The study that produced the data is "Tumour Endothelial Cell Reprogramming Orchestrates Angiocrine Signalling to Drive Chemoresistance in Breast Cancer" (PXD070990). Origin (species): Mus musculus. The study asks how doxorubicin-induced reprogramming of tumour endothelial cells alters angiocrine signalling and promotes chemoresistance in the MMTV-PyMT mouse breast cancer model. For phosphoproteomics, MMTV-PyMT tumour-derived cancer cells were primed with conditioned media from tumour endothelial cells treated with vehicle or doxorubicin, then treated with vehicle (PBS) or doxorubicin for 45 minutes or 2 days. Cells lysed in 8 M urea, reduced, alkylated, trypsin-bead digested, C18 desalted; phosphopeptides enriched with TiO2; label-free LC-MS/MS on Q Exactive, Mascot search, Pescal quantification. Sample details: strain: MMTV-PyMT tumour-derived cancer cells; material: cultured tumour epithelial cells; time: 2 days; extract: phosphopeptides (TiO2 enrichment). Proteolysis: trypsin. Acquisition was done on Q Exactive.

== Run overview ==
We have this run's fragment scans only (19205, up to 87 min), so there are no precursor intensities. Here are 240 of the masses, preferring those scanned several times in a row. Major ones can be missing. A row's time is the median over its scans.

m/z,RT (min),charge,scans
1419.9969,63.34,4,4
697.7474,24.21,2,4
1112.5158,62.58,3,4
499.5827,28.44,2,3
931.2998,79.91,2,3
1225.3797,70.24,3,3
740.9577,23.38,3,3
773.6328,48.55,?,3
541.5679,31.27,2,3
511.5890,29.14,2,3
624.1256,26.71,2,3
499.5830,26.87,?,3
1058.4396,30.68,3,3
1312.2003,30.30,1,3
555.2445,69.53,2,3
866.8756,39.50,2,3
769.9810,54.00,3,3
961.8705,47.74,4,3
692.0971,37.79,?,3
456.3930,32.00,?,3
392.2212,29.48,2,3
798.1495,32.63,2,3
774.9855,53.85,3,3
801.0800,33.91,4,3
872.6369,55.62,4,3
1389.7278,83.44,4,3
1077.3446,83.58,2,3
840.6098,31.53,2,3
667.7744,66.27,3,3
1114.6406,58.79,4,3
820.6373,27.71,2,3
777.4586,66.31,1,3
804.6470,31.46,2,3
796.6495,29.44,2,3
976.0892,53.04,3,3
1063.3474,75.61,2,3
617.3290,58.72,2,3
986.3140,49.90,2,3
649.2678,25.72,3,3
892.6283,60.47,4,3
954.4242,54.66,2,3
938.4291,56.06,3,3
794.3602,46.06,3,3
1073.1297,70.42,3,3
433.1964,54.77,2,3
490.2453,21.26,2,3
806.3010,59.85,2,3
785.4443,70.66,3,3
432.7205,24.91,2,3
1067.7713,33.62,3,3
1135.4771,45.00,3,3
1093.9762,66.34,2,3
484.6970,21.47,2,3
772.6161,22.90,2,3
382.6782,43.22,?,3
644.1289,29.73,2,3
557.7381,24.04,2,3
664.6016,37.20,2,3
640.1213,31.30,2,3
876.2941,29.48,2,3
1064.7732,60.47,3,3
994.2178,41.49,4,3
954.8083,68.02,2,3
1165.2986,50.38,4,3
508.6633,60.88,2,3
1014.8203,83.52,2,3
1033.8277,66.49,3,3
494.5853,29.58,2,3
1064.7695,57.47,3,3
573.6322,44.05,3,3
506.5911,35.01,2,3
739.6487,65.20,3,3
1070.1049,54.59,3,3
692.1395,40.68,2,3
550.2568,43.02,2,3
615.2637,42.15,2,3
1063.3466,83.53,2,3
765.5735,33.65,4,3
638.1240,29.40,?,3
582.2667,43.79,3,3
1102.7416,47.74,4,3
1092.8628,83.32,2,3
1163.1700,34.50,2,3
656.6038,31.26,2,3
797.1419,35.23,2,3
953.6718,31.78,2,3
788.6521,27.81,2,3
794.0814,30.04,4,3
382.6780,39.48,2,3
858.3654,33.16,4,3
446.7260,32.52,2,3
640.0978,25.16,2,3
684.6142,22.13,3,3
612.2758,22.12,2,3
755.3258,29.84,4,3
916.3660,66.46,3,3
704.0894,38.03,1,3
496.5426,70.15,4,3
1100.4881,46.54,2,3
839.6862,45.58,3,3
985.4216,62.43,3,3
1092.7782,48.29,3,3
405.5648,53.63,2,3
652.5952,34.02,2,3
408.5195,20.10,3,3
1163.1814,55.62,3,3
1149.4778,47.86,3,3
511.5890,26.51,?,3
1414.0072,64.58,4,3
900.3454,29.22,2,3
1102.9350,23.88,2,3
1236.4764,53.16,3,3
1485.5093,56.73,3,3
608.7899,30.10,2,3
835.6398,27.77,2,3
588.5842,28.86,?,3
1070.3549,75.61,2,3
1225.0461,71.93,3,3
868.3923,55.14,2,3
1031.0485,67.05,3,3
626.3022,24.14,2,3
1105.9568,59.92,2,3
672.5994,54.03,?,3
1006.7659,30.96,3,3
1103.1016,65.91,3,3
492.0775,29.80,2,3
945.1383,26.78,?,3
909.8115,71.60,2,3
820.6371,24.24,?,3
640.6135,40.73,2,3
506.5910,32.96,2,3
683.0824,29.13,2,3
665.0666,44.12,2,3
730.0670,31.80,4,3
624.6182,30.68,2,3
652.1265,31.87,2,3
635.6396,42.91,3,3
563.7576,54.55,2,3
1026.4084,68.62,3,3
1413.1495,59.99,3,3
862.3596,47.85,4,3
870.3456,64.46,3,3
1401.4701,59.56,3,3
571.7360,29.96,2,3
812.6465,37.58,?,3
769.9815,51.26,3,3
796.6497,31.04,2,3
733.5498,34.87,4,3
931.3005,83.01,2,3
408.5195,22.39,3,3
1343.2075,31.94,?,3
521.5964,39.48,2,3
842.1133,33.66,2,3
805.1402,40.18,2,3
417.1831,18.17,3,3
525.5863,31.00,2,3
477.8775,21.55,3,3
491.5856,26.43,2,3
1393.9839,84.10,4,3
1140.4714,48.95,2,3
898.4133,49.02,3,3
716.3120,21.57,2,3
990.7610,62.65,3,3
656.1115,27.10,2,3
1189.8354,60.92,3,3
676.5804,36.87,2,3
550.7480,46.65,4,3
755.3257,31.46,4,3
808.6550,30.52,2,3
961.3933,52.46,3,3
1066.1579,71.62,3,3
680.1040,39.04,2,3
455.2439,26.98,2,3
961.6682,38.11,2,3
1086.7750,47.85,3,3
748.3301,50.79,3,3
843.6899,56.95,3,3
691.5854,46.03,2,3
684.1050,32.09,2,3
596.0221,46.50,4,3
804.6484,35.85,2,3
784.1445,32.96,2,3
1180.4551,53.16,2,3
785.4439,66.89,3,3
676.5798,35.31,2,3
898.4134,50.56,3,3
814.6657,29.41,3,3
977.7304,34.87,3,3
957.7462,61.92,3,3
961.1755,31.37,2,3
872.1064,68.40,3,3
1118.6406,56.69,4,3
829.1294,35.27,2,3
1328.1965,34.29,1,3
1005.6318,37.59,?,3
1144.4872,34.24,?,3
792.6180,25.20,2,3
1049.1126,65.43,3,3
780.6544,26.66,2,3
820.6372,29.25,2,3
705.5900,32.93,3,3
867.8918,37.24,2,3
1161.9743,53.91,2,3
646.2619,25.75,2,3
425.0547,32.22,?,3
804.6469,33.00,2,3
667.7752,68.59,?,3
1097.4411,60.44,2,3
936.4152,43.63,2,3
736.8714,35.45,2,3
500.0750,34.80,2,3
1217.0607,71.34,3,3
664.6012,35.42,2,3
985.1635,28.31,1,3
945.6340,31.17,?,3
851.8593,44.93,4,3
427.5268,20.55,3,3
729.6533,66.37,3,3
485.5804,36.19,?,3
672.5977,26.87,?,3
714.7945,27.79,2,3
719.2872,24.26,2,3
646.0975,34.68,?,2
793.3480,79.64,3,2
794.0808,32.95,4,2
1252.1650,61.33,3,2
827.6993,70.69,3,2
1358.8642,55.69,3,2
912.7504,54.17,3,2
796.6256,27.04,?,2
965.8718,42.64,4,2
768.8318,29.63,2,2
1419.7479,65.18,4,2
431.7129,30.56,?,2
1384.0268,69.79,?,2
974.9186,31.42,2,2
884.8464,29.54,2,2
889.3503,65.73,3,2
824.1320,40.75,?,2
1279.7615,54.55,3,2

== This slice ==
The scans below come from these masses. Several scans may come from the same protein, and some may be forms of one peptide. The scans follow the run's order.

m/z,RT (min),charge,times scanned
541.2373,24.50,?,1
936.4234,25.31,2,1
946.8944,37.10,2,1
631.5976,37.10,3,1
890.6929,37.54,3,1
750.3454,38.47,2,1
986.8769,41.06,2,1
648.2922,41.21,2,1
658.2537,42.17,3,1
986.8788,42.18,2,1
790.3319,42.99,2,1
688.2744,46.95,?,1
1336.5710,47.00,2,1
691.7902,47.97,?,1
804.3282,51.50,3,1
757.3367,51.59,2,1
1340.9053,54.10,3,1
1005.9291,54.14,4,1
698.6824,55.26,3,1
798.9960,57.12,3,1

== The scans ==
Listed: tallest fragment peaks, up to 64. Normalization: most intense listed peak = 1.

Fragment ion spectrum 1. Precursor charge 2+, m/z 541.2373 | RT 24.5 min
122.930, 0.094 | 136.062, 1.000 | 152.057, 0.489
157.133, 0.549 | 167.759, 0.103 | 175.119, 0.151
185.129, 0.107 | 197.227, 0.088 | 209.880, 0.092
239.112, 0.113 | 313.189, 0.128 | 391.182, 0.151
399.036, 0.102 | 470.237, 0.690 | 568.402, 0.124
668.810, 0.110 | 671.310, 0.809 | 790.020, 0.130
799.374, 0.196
Top candidate: ALQSNPS(ph)ER 0.90; ALQS(ph)NPSER 0.05
Protein: Tumor-associated glycoprotein E4 (Pvr, Q60977)
Peaks accounted for, assuming the first:
a2	157.133
y1	175.119
b2	185.129
b3	313.189
y4-H3PO4	470.237
y6-H3PO4	671.310
y7-H3PO4	799.374

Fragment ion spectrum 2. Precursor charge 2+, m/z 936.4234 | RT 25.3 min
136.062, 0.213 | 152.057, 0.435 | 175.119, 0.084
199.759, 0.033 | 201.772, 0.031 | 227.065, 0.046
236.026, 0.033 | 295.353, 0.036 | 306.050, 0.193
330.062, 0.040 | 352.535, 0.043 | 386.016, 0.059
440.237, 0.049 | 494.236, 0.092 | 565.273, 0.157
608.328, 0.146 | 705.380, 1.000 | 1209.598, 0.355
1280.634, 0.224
Top candidate: AGGAS(ph)PAASSTTQPPAQHR 0.90
Protein: Interferon regulatory factor 2-binding protein 1 (Irf2bp1, Q8R3Y8)
Peaks accounted for:
y1	175.119
y3	440.237
b7-H3PO4	494.236
b8-H3PO4	565.273
y5	608.328
y6	705.380
y11	1209.598
y12	1280.634

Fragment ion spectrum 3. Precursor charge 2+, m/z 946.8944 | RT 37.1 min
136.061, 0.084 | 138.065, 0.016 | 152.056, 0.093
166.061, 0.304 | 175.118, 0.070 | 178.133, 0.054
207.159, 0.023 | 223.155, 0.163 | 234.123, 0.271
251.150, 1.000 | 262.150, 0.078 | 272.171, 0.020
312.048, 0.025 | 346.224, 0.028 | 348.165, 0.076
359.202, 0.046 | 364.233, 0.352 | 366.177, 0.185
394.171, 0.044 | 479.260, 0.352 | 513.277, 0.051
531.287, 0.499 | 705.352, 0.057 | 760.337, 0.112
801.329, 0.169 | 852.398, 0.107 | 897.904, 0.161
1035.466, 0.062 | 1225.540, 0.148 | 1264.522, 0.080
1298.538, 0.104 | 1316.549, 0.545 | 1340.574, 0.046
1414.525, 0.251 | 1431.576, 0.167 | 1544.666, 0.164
Top candidate: IHIDPESQDC(cam)S(ph)PATSR 0.99
Protein: PDZ and LIM domain protein 4 (Pdlim4, P70271)
Peaks accounted for:
y1	175.118
a2	223.155
b2	251.150
y2	262.150
b3-H2O	346.224
b3	364.233
int HID	366.177
b4	479.260
y5-H2O	513.277
y5	531.287
b6	705.352
y7-H3PO4	760.337
p-H3PO4++	897.904
b9	1035.466
b11-H3PO4	1264.522
y12-H3PO4	1316.549
y12	1414.525
y13-H3PO4	1431.576
y14-H3PO4	1544.666

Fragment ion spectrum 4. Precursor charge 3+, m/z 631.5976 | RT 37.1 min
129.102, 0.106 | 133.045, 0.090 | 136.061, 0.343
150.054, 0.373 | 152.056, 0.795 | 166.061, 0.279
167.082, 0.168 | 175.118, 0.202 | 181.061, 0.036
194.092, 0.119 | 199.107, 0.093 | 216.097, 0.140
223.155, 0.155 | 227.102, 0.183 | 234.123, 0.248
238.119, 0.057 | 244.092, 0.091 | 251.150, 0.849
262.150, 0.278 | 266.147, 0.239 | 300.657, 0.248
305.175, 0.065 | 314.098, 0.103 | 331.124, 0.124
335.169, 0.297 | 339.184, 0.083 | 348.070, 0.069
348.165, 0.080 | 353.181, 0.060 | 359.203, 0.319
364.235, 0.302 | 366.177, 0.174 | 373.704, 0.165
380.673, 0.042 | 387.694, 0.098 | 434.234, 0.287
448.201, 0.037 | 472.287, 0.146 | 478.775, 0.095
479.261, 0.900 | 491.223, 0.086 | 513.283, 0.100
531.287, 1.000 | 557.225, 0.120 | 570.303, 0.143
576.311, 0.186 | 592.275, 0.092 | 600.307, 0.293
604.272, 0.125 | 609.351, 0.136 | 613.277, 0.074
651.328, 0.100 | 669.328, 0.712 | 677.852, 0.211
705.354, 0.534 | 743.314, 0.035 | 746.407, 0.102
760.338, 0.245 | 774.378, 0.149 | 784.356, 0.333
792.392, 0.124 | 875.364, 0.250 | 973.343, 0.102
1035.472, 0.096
The same neutral mass as scan 3, at another charge and at about the same time. Shared peaks include that scan's b2, b3, b4, b6, b9, y1, y2 and y5.
Top candidate: IHIDPESQDC(cam)S(ph)PATSR 0.99
Protein: PDZ and LIM domain protein 4 (Pdlim4, P70271)
Peaks accounted for:
y1	175.118
int PE-CO	199.107
int SQ	216.097
a2	223.155
int PE	227.102
int QD	244.092
b2	251.150
y2	262.150
y5++	266.147
y6-H3PO4++	300.657
int SQD	331.124
b6++	353.181
b3	364.235
int HID	366.177
y7-H3PO4++	380.673
b7-H2O++	387.694
y4	434.234
b4	479.261
y5	531.287
b5	576.311
y6-H3PO4	600.307
b6	705.354
y7-H3PO4	760.338
b7-H2O	774.378
b7	792.392
y8-H3PO4	875.364
y8	973.343
b9	1035.472

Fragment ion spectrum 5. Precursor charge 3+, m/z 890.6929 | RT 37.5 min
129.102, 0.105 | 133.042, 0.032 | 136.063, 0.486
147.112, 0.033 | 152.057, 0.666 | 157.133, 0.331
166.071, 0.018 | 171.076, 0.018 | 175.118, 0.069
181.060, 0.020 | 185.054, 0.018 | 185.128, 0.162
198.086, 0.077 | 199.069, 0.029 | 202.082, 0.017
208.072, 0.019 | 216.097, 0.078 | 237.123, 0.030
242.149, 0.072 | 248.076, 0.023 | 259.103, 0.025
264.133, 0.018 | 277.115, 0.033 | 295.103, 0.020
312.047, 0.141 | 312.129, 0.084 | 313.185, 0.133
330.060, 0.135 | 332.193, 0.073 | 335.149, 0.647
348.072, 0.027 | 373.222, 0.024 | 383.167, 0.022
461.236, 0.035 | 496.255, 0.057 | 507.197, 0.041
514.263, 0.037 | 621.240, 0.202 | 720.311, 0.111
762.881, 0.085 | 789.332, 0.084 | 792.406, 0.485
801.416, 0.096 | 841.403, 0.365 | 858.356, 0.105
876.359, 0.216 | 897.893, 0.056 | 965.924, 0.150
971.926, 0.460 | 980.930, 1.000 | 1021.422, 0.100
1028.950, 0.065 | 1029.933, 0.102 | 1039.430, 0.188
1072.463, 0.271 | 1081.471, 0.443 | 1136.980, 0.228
Relative to scan 1, the neutral mass is about 1588.60 Da heavier. The peaks in common include scan 1's b2, b3 and y1.
Top candidate: ALQSNPS(ph)ERENVQYSS(ph)VNGDC(cam)R 0.70; ALQSNPS(ph)ERENVQYS(ph)SVNGDC(cam)R 0.20; ALQS(ph)NPSERENVQYSS(ph)VNGDC(cam)R 0.05
Protein: Tumor-associated glycoprotein E4 (Pvr, Q60977)
Peaks accounted for, assuming the first:
imm. C(cam)	133.042
a2	157.133
y1	175.118
b2	185.128
b3	313.185
y2	335.149
b5-H2O	496.255
y4	507.197
b5	514.263
y5	621.240
y6	720.311
y7-H3PO4	789.332
y8-H3PO4	876.359
y15-H3PO4++	897.893
y9-H3PO4	1039.430

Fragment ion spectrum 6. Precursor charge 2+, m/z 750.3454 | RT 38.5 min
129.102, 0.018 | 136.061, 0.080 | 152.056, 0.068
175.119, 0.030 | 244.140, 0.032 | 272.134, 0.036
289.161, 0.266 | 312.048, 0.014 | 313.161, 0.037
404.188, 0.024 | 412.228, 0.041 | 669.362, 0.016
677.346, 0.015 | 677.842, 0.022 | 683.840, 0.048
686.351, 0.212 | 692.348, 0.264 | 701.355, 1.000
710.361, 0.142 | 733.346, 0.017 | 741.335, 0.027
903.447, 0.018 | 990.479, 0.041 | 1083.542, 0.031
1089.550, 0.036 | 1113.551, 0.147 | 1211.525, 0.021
Top candidate: RSS(ph)VSGISLEDNR 0.90; RS(ph)SVSGISLEDNR 0.05
Protein: PDZ and LIM domain protein 4 (Pdlim4, P70271)
Peaks accounted for, assuming the first:
y1	175.119
b2	244.140
y2-NH3	272.134
y2	289.161
b3-H3PO4	313.161
y3	404.188
b4-H3PO4	412.228
b7-H3PO4	669.362
p-H3PO4++	701.355
y6	733.346
p-H2O++	741.335
y8	903.447
y9	990.479
y10	1089.550
b11-H3PO4	1113.551
b11	1211.525

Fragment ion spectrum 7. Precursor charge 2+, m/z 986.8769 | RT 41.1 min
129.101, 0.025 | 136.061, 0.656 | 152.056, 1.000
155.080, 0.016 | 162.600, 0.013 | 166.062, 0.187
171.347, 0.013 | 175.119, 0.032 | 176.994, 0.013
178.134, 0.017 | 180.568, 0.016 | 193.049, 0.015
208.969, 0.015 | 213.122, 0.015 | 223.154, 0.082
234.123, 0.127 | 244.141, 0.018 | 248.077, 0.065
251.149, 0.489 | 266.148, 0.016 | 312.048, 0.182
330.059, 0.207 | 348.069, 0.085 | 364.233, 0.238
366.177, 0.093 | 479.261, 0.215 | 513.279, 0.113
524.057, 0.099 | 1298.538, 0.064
Compared with scan 3, this peptide measures about 79.96 Da heavier. Recurring here: scan 3's b2, b3, b4 and y1.
Top candidate: IHIDPESQDC(cam)S(ph)PATS(ph)R 0.55; IHIDPES(ph)QDC(cam)SPATS(ph)R 0.20; IHIDPESQDC(cam)S(ph)PAT(ph)SR 0.05
Protein: PDZ and LIM domain protein 4 (Pdlim4, P70271)
Peaks accounted for, assuming the first:
y1	175.119
a2	223.154
y2-H3PO4	244.141
b2	251.149
b3	364.233
int HID	366.177
b4	479.261
y5-H3PO4	513.279

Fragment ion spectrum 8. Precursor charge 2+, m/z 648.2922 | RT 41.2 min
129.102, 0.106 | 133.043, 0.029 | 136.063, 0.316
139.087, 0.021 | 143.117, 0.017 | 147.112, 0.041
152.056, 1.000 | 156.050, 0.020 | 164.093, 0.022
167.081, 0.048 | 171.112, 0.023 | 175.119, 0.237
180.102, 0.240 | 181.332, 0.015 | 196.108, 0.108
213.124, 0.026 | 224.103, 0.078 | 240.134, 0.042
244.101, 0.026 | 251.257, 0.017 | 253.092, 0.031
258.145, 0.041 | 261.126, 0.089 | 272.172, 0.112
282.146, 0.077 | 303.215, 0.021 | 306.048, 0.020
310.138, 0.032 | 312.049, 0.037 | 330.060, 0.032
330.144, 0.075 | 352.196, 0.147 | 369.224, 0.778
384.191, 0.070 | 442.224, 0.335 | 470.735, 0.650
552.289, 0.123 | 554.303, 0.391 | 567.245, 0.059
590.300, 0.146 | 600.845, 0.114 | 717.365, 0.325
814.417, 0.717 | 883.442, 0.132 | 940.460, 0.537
Top candidate: SGLGS(ph)PYGQPPR 0.99
Protein: PDZ and LIM domain protein 4 (Pdlim4, P70271)
Peaks accounted for:
int GL-CO	143.117
int GL	171.112
y1	175.119
b3-H2O	240.134
b3	258.145
y2	272.172
y3-NH3	352.196
y3	369.224
b5-H3PO4	384.191
y8-H3PO4++	442.224
y9-H3PO4++	470.735
y5	554.303
y6	717.365
y7	814.417
y8-H3PO4	883.442
y9-H3PO4	940.460

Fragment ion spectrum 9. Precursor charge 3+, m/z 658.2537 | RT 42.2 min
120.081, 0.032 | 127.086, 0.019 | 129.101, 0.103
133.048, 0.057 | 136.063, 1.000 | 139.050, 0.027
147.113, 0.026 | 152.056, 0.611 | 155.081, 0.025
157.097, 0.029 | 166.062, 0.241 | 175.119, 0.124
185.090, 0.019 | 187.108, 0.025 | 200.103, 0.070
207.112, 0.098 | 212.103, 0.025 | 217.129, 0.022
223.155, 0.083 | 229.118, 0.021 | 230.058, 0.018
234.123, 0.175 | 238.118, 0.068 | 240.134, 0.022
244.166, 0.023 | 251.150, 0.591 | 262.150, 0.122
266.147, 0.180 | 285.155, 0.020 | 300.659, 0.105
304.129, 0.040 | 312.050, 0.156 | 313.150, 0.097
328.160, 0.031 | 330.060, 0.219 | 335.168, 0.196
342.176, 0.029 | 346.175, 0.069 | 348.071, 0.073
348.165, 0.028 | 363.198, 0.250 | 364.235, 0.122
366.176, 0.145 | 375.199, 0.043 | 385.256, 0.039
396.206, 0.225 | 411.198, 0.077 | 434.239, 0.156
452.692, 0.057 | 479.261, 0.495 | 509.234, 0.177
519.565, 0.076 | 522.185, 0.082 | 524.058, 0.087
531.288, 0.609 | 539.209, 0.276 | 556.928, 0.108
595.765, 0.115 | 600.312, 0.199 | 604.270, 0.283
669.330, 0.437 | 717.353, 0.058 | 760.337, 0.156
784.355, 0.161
Relative to scan 3, this peptide measures about 79.97 Da heavier. Shared peaks include that scan's b2, b3, b4, y1, y2 and y5.
Top candidate: IHIDPES(ph)QDC(cam)S(ph)PATSR 0.99
Protein: PDZ and LIM domain protein 4 (Pdlim4, P70271)
Peaks accounted for:
y1	175.119
a2	223.155
b4++	240.134
b2	251.150
y2	262.150
y5++	266.147
y6-H3PO4++	300.659
y3-NH3	346.175
y3	363.198
b3	364.235
int HID	366.176
y4	434.239
b4	479.261
b9-H3PO4++	509.234
y5	531.288
y6-H3PO4	600.312
y7-H3PO4	760.337

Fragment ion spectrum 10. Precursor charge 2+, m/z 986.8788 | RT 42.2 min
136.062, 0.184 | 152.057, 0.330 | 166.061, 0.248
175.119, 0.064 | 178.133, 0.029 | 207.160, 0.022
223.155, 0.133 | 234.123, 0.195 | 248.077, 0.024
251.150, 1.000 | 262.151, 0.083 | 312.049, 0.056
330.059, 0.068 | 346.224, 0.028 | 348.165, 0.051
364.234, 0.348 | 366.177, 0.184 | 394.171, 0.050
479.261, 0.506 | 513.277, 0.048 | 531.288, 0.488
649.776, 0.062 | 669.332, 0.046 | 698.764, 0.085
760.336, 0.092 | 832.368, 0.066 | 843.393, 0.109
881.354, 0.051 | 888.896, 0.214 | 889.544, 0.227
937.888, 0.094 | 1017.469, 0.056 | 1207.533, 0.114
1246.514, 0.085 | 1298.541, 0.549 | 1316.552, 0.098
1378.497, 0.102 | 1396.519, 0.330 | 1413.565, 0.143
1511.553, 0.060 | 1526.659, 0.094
The same neutral mass as scan 9, at another charge and at about the same time. The peaks in common include that scan's b2, b3, b4, y1, y2 and y5.
Top candidate: IHIDPES(ph)QDC(cam)S(ph)PATSR 0.99
Protein: PDZ and LIM domain protein 4 (Pdlim4, P70271)
Peaks accounted for:
y1	175.119
a2	223.155
b2	251.150
y2	262.151
b3-H2O	346.224
b3	364.234
int HID	366.177
b4	479.261
y5-H2O	513.277
y5	531.288
y12-H3PO4++	698.764
y7-H3PO4	760.336
y15-H3PO4++	881.354
p-H3PO4++	937.888
b9-H3PO4	1017.469
y12-H3PO4	1396.519
y13-H3PO4	1511.553

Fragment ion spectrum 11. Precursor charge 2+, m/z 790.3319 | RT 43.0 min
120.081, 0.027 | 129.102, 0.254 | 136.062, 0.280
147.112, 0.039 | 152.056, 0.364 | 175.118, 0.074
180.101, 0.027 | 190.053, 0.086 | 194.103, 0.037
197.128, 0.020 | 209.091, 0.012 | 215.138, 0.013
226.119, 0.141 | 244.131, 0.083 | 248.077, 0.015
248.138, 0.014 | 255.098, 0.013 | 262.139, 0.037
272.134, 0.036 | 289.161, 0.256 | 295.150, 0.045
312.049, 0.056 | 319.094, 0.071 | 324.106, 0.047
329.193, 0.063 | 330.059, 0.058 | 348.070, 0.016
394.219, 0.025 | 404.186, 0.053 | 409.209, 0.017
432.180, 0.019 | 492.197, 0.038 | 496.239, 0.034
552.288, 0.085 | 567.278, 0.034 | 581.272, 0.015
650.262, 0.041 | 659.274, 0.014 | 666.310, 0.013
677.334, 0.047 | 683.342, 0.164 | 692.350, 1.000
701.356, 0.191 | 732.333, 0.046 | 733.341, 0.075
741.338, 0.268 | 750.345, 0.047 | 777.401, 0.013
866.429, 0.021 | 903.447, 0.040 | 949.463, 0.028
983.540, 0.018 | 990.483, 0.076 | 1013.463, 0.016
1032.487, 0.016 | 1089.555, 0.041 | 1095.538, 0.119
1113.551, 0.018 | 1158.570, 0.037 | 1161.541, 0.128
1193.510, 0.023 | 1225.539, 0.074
Compared with scan 6, this peptide measures about 79.97 Da heavier. The peaks in common include that scan's y1, y2, y3, y6, y8, y9 and y10. Shifted by that mass: scan 6's b2 to 324.106.
Top candidate: RS(ph)S(ph)VSGISLEDNR 0.98
Protein: PDZ and LIM domain protein 4 (Pdlim4, P70271)
Peaks accounted for:
y1	175.118
int VSG-H2O	226.119
int VSG	244.131
y2-NH3	272.134
y2	289.161
b2	324.106
y3	404.186
b4-H3PO4	492.197
y6	733.341
p-H3PO4++	741.338
y8	903.447
y9	990.483
y10	1089.555
y11-H3PO4	1158.570
b11-H3PO4	1193.510

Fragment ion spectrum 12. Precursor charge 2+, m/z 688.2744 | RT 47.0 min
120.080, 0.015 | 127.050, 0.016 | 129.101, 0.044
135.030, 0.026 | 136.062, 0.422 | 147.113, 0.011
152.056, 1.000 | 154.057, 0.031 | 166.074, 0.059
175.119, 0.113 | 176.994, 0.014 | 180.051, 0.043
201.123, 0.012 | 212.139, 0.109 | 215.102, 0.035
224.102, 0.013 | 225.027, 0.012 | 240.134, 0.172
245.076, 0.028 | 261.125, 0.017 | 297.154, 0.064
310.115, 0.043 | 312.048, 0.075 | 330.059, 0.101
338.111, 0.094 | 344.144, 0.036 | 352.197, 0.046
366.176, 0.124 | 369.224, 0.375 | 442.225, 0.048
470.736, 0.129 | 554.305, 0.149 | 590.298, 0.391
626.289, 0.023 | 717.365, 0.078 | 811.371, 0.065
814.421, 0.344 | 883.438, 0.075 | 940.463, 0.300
Compared with scan 8, this peptide measures about 79.96 Da heavier. Recurring here: scan 8's y1, y3, y5, y6 and y7. Moved by the same mass: scan 8's b3 to 338.111.
Top candidate: S(ph)GLGS(ph)PYGQPPR 0.99
Protein: PDZ and LIM domain protein 4 (Pdlim4, P70271)
Peaks accounted for:
b2-H3PO4	127.050
y1	175.119
b2	225.027
b3-H3PO4	240.134
int PY	261.125
b4-H3PO4	297.154
a3	310.115
b3	338.111
y3-NH3	352.197
y3	369.224
y8-H3PO4++	442.225
y9-H3PO4++	470.736
y5	554.305
y6	717.365
y7	814.421
y8-H3PO4	883.438
y9-H3PO4	940.463

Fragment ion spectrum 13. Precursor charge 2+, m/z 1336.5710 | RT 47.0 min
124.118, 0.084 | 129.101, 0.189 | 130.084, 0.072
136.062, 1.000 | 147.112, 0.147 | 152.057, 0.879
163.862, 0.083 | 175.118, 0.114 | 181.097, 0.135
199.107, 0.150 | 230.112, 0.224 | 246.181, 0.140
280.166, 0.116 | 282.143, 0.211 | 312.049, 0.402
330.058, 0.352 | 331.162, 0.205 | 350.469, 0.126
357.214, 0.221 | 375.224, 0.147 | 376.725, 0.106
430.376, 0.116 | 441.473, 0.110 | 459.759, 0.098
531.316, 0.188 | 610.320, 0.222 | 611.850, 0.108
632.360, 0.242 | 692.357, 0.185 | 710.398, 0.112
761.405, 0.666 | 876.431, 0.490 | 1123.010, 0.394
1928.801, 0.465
Top candidate: TQTPTVQEES(ph)EEEEVDETGVEVK 0.65; TQTPT(ph)VQEESEEEEVDETGVEVK 0.20
Protein: Nascent polypeptide-associated complex subunit alpha (Naca, Q60817)
Peaks accounted for, assuming the first:
y1-H2O	129.101
y1-NH3	130.084
y1	147.112
b2	230.112
y2	246.181
b3	331.162
y3-H2O	357.214
y3	375.224
y5	531.316
b6-H2O	610.320
y6	632.360
y7	761.405
y8	876.431

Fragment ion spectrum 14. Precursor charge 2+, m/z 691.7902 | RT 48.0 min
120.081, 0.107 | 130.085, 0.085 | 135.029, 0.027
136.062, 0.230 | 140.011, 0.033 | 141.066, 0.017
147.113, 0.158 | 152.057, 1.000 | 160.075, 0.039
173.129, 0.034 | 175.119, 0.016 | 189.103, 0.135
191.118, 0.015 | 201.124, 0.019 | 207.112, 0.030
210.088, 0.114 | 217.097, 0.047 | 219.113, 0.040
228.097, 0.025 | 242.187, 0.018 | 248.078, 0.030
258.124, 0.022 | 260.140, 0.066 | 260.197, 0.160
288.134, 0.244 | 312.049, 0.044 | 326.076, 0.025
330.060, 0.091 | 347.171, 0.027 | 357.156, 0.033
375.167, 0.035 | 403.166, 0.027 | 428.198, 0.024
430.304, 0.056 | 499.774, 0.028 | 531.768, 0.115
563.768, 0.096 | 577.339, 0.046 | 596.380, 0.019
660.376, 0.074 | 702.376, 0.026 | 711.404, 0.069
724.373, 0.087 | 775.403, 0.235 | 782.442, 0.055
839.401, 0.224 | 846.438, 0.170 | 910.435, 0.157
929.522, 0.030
Top candidate: ASS(ph)FADM(ox)M(ox)GILK 0.70; AS(ph)SFADM(ox)M(ox)GILK 0.25
Protein: Mitochondrial fission regulator 1-like (Mtfr1l, Q9CWE0)
Peaks accounted for, assuming the first:
imm. F	120.081
y1-NH3	130.085
b2-H2O	141.066
y1	147.113
b3-H3PO4	228.097
y2-H2O	242.187
y2	260.197
b3	326.076
b4-H3PO4	375.167
y4	430.304
y10-H3PO4++	563.768
y5	577.339
y6-CH4SO	660.376
y6	724.373
y7-CH4SO	775.403
y7	839.401
y8-CH4SO	846.438
y8	910.435

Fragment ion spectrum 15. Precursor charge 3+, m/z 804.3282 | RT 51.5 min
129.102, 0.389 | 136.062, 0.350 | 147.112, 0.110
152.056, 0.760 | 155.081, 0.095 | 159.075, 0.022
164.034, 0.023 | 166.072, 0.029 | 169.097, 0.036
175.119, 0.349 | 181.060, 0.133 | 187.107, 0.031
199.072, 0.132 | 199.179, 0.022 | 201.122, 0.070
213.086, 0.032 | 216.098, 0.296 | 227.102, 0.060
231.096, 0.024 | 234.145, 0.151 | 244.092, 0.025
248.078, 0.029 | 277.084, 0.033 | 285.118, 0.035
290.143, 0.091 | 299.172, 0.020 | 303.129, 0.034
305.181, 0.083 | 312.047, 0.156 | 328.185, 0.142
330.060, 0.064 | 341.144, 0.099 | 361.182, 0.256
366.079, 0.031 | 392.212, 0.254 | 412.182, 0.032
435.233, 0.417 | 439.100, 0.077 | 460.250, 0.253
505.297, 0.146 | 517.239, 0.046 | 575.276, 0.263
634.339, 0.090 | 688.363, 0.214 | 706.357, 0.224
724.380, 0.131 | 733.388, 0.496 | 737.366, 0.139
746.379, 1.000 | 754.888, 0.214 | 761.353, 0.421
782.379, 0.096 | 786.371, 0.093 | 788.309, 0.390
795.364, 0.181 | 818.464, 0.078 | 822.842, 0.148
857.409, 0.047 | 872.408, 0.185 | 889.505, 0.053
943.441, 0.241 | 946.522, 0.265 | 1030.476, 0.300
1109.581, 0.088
Top candidate: SQSSSLLDM(ox)GNM(ox)SAS(ph)DLDVADR 0.98
Protein: Exocyst complex component 1 (Exoc1, Q8R3S6)
Peaks accounted for:
y1	175.119
b2-NH3	199.072
b2	216.098
b3-H2O	285.118
y2	290.143
b3	303.129
int LDV	328.185
y3	361.182
y4	460.250
y5	575.276
y6	688.363
y8-H3PO4	872.408
y9-H3PO4	943.441
y10-H3PO4	1030.476

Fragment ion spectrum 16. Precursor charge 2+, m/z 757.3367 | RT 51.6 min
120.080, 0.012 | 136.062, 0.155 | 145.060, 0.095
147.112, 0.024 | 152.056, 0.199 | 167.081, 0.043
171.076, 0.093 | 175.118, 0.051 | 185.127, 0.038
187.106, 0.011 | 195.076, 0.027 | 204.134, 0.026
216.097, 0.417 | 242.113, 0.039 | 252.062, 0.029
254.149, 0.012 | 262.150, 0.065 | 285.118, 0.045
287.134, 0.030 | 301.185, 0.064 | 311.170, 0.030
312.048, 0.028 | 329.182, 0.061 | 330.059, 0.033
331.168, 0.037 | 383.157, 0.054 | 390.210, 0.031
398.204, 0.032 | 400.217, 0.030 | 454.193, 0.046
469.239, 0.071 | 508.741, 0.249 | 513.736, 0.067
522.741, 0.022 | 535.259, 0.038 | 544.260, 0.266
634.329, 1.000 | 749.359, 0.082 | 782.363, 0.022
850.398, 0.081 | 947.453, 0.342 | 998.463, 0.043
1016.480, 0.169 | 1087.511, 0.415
Top candidate: SGALAS(ph)PTDPFQSR 0.99
Protein: E3 ubiquitin-protein ligase TRIM47 (Trim47, Q8C0E3)
Peaks accounted for:
imm. F	120.080
b2	145.060
y1	175.118
int AL	185.127
b3	216.097
y2	262.150
a4	301.185
b4-H2O	311.170
b4	329.182
y3	390.210
b5	400.217
b6-H3PO4	469.239
y9-H3PO4++	508.741
y10-H3PO4++	544.260
y5	634.329
y6	749.359
b9-H3PO4	782.363
y7	850.398
y8	947.453
y9-H3PO4	1016.480
y10-H3PO4	1087.511

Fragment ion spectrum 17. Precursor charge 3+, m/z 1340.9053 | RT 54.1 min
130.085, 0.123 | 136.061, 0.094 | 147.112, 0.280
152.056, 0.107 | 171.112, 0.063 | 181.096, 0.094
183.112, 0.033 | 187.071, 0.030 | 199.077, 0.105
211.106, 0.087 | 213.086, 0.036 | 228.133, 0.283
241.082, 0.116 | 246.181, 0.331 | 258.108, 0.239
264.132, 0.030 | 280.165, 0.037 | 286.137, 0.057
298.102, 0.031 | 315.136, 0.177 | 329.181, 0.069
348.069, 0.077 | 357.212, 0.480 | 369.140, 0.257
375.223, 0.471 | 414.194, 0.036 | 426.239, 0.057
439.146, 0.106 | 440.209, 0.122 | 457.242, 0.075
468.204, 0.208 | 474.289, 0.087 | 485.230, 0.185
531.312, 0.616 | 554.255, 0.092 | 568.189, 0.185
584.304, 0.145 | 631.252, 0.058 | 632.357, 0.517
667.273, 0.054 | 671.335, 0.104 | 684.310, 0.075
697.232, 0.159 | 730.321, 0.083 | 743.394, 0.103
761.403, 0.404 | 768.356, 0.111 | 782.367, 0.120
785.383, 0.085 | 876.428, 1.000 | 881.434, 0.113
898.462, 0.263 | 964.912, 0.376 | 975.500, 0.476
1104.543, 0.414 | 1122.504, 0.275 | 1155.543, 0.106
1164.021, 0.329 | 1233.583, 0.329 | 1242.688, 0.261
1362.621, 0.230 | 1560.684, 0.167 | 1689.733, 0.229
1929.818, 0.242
Top candidate: VQGEAVSNIQENTQT(ph)PTVQEES(ph)EEEEVDETGVEVK 0.80; VQGEAVSNIQENT(ph)QTPTVQEES(ph)EEEEVDETGVEVK 0.20
Protein: Nascent polypeptide-associated complex subunit alpha (Naca, Q60817)
Peaks accounted for, assuming the first:
y1-NH3	130.085
y1	147.112
int AV	171.112
int GE	187.071
b2-NH3	211.106
b2	228.133
y2	246.181
int QE	258.108
int GVE	286.137
int TVQ	329.181
y3-H2O	357.212
y3	375.223
b4	414.194
a5	457.242
b5-NH3	468.204
y4	474.289
b5	485.230
y5	531.312
b6	584.304
y6	632.357
b7	671.335
y7-H2O	743.394
y7	761.403
b8-NH3	768.356
b8	785.383
y8	876.428
b9-NH3	881.434
b9	898.462
y9	975.500
y10	1104.543
y20-H3PO4++	1122.504
y11	1233.583
y12	1362.621
y14-H3PO4	1560.684
y15-H3PO4	1689.733

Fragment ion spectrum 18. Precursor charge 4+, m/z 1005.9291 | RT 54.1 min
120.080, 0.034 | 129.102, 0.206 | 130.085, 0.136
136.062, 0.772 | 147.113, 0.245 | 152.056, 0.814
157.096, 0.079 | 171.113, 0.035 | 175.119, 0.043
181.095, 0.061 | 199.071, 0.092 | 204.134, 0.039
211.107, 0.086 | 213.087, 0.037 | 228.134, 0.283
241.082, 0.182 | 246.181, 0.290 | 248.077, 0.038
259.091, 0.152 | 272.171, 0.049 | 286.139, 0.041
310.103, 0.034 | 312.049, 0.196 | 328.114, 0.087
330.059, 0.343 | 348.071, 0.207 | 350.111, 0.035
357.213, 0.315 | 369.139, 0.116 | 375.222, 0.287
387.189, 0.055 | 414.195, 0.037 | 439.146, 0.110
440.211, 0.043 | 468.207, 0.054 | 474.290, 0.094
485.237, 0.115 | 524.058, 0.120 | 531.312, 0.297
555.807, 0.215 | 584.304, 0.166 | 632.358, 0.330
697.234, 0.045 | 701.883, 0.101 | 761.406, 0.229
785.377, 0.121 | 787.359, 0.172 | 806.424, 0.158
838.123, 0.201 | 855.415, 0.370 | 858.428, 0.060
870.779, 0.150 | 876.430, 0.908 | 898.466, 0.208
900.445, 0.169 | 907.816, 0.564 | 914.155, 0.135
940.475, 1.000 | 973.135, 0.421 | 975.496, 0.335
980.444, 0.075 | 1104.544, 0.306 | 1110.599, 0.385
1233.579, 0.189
Top candidate: VQGEAVSNIQENTQT(ph)PTVQEES(ph)EEEEVDETGVEVK 0.45; VQGEAVSNIQENT(ph)QT(ph)PTVQEESEEEEVDETGVEVK 0.20; VQGEAVSNIQENTQT(ph)PT(ph)VQEESEEEEVDETGVEVK 0.15; VQGEAVSNIQENT(ph)QTPTVQEES(ph)EEEEVDETGVEVK 0.10
Protein: Nascent polypeptide-associated complex subunit alpha (Naca, Q60817)
Peaks accounted for, assuming the first:
y1-H2O	129.102
y1-NH3	130.085
y1	147.113
b2-NH3	211.107
b2	228.134
y2	246.181
int GVE	286.139
y3-H2O	357.213
y3	375.222
int EAVS	387.189
b4	414.195
b5-NH3	468.207
y4	474.290
b5	485.237
y5	531.312
b6	584.304
y6	632.358
y7	761.406
b8	785.377
y8-H2O	858.428
y8	876.430
b9	898.466
y9	975.496
y10	1104.544
y11	1233.579

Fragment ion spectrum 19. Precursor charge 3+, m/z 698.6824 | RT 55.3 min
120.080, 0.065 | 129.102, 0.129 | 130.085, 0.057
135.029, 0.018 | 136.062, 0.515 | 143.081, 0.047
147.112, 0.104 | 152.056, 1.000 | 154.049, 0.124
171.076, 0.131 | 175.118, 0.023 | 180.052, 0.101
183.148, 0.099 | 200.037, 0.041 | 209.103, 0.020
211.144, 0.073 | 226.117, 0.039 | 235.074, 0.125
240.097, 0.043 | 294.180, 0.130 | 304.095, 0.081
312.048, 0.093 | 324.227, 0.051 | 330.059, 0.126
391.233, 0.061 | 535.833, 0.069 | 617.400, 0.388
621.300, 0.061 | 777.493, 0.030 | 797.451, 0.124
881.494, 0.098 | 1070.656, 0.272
Top candidate: SM(ox)S(ph)VDLSHAPLKDPLLFK 0.85
Protein: Bridge-like lipid transfer protein family member 3B (Bltp3b, A2RSJ4)
Peaks accounted for:
imm. F	120.080
y1-H2O	129.102
y1-NH3	130.085
y1	147.112
b2-CH4SO	171.076
b2	235.074
y2	294.180
b3-H3PO4	304.095
int PLL	324.227
y9++	535.833
y5	617.400
y14++	797.451
y16-H3PO4++	881.494
y9	1070.656

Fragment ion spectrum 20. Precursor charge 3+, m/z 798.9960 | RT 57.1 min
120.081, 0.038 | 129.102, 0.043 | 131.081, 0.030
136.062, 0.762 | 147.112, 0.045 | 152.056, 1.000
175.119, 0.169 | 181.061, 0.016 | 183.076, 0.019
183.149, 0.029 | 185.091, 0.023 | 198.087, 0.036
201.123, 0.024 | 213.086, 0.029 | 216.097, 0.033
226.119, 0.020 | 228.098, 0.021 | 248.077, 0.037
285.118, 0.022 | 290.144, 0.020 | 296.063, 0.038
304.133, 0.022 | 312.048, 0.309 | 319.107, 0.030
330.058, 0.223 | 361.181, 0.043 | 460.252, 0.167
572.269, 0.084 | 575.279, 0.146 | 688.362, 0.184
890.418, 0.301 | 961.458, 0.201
Top candidate: SQS(ph)SSLLDM(ox)GNMSASDLDVADR 0.20; S(ph)QSSSLLDM(ox)GNMSASDLDVADR 0.20; SQSSSLLDM(ox)GNMS(ph)ASDLDVADR 0.15; SQSSS(ph)LLDM(ox)GNMSASDLDVADR 0.15
Protein: Exocyst complex component 1 (Exoc1, Q8R3S6), if the peptide is right
Peaks accounted for, assuming the first:
y1	175.119
b2-H2O	198.087
b2	216.097
b3-H3PO4	285.118
y2	290.144
int M(ox)GN	319.107
y3	361.181
y4	460.252
b6-H3PO4	572.269
y5	575.279
y6	688.362
y8	890.418
y9	961.458

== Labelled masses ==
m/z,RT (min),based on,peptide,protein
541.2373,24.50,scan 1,ALQSNPS(ph)ER (site uncertain),Pvr
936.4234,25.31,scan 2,AGGAS(ph)PAASSTTQPPAQHR,Irf2bp1
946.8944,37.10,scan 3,IHIDPESQDC(cam)S(ph)PATSR,Pdlim4
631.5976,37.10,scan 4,IHIDPESQDC(cam)S(ph)PATSR,Pdlim4
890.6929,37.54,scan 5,ALQSNPS(ph)ERENVQYSS(ph)VNGDC(cam)R (site uncertain),Pvr
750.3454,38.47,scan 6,RSS(ph)VSGISLEDNR (site uncertain),Pdlim4
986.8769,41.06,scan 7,IHIDPESQDC(cam)S(ph)PATS(ph)R (site uncertain),Pdlim4
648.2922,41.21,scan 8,SGLGS(ph)PYGQPPR,Pdlim4
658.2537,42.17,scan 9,IHIDPES(ph)QDC(cam)S(ph)PATSR,Pdlim4
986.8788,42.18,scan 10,IHIDPES(ph)QDC(cam)S(ph)PATSR,Pdlim4
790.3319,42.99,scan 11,RS(ph)S(ph)VSGISLEDNR,Pdlim4
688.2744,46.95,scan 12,S(ph)GLGS(ph)PYGQPPR,Pdlim4
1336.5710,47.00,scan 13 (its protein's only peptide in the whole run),TQTPTVQEES(ph)EEEEVDETGVEVK (site uncertain),Naca (rests on one peptide)
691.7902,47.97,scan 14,ASS(ph)FADM(ox)M(ox)GILK (site uncertain),Mtfr1l
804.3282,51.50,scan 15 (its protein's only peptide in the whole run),SQSSSLLDM(ox)GNM(ox)SAS(ph)DLDVADR,Exoc1 (rests on one peptide)
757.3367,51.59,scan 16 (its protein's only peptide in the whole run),SGALAS(ph)PTDPFQSR,Trim47 (rests on one peptide)
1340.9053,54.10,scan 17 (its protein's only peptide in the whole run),VQGEAVSNIQENTQT(ph)PTVQEES(ph)EEEEVDETGVEVK (site uncertain),Naca (rests on one peptide)
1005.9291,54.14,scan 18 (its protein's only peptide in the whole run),VQGEAVSNIQENTQT(ph)PTVQEES(ph)EEEEVDETGVEVK (site uncertain),Naca (rests on one peptide)
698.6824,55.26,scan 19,SM(ox)S(ph)VDLSHAPLKDPLLFK,Bltp3b
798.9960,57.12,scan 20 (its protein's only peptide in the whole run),SQS(ph)SSLLDM(ox)GNMSASDLDVADR (only a guess),"Exoc1, if the peptide is right (rests on one peptide)"

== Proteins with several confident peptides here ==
- Scans 1 and 5: 2 peptides of Tumor-associated glycoprotein E4 (Pvr, Q60977). These scans cover residues 385-406 of its 415 residues.
- Scans 3, 4, 6, 7, 8, 9, 10, 11 and 12: 3 peptides of PDZ and LIM domain protein 4 (Pdlim4, P70271). These scans cover residues 101-141 of its 330 residues.
- Scans 13, 17 and 18: 2 peptides of Nascent polypeptide-associated complex subunit alpha (Naca, Q60817). These scans cover residues 145-179 of its 215 residues.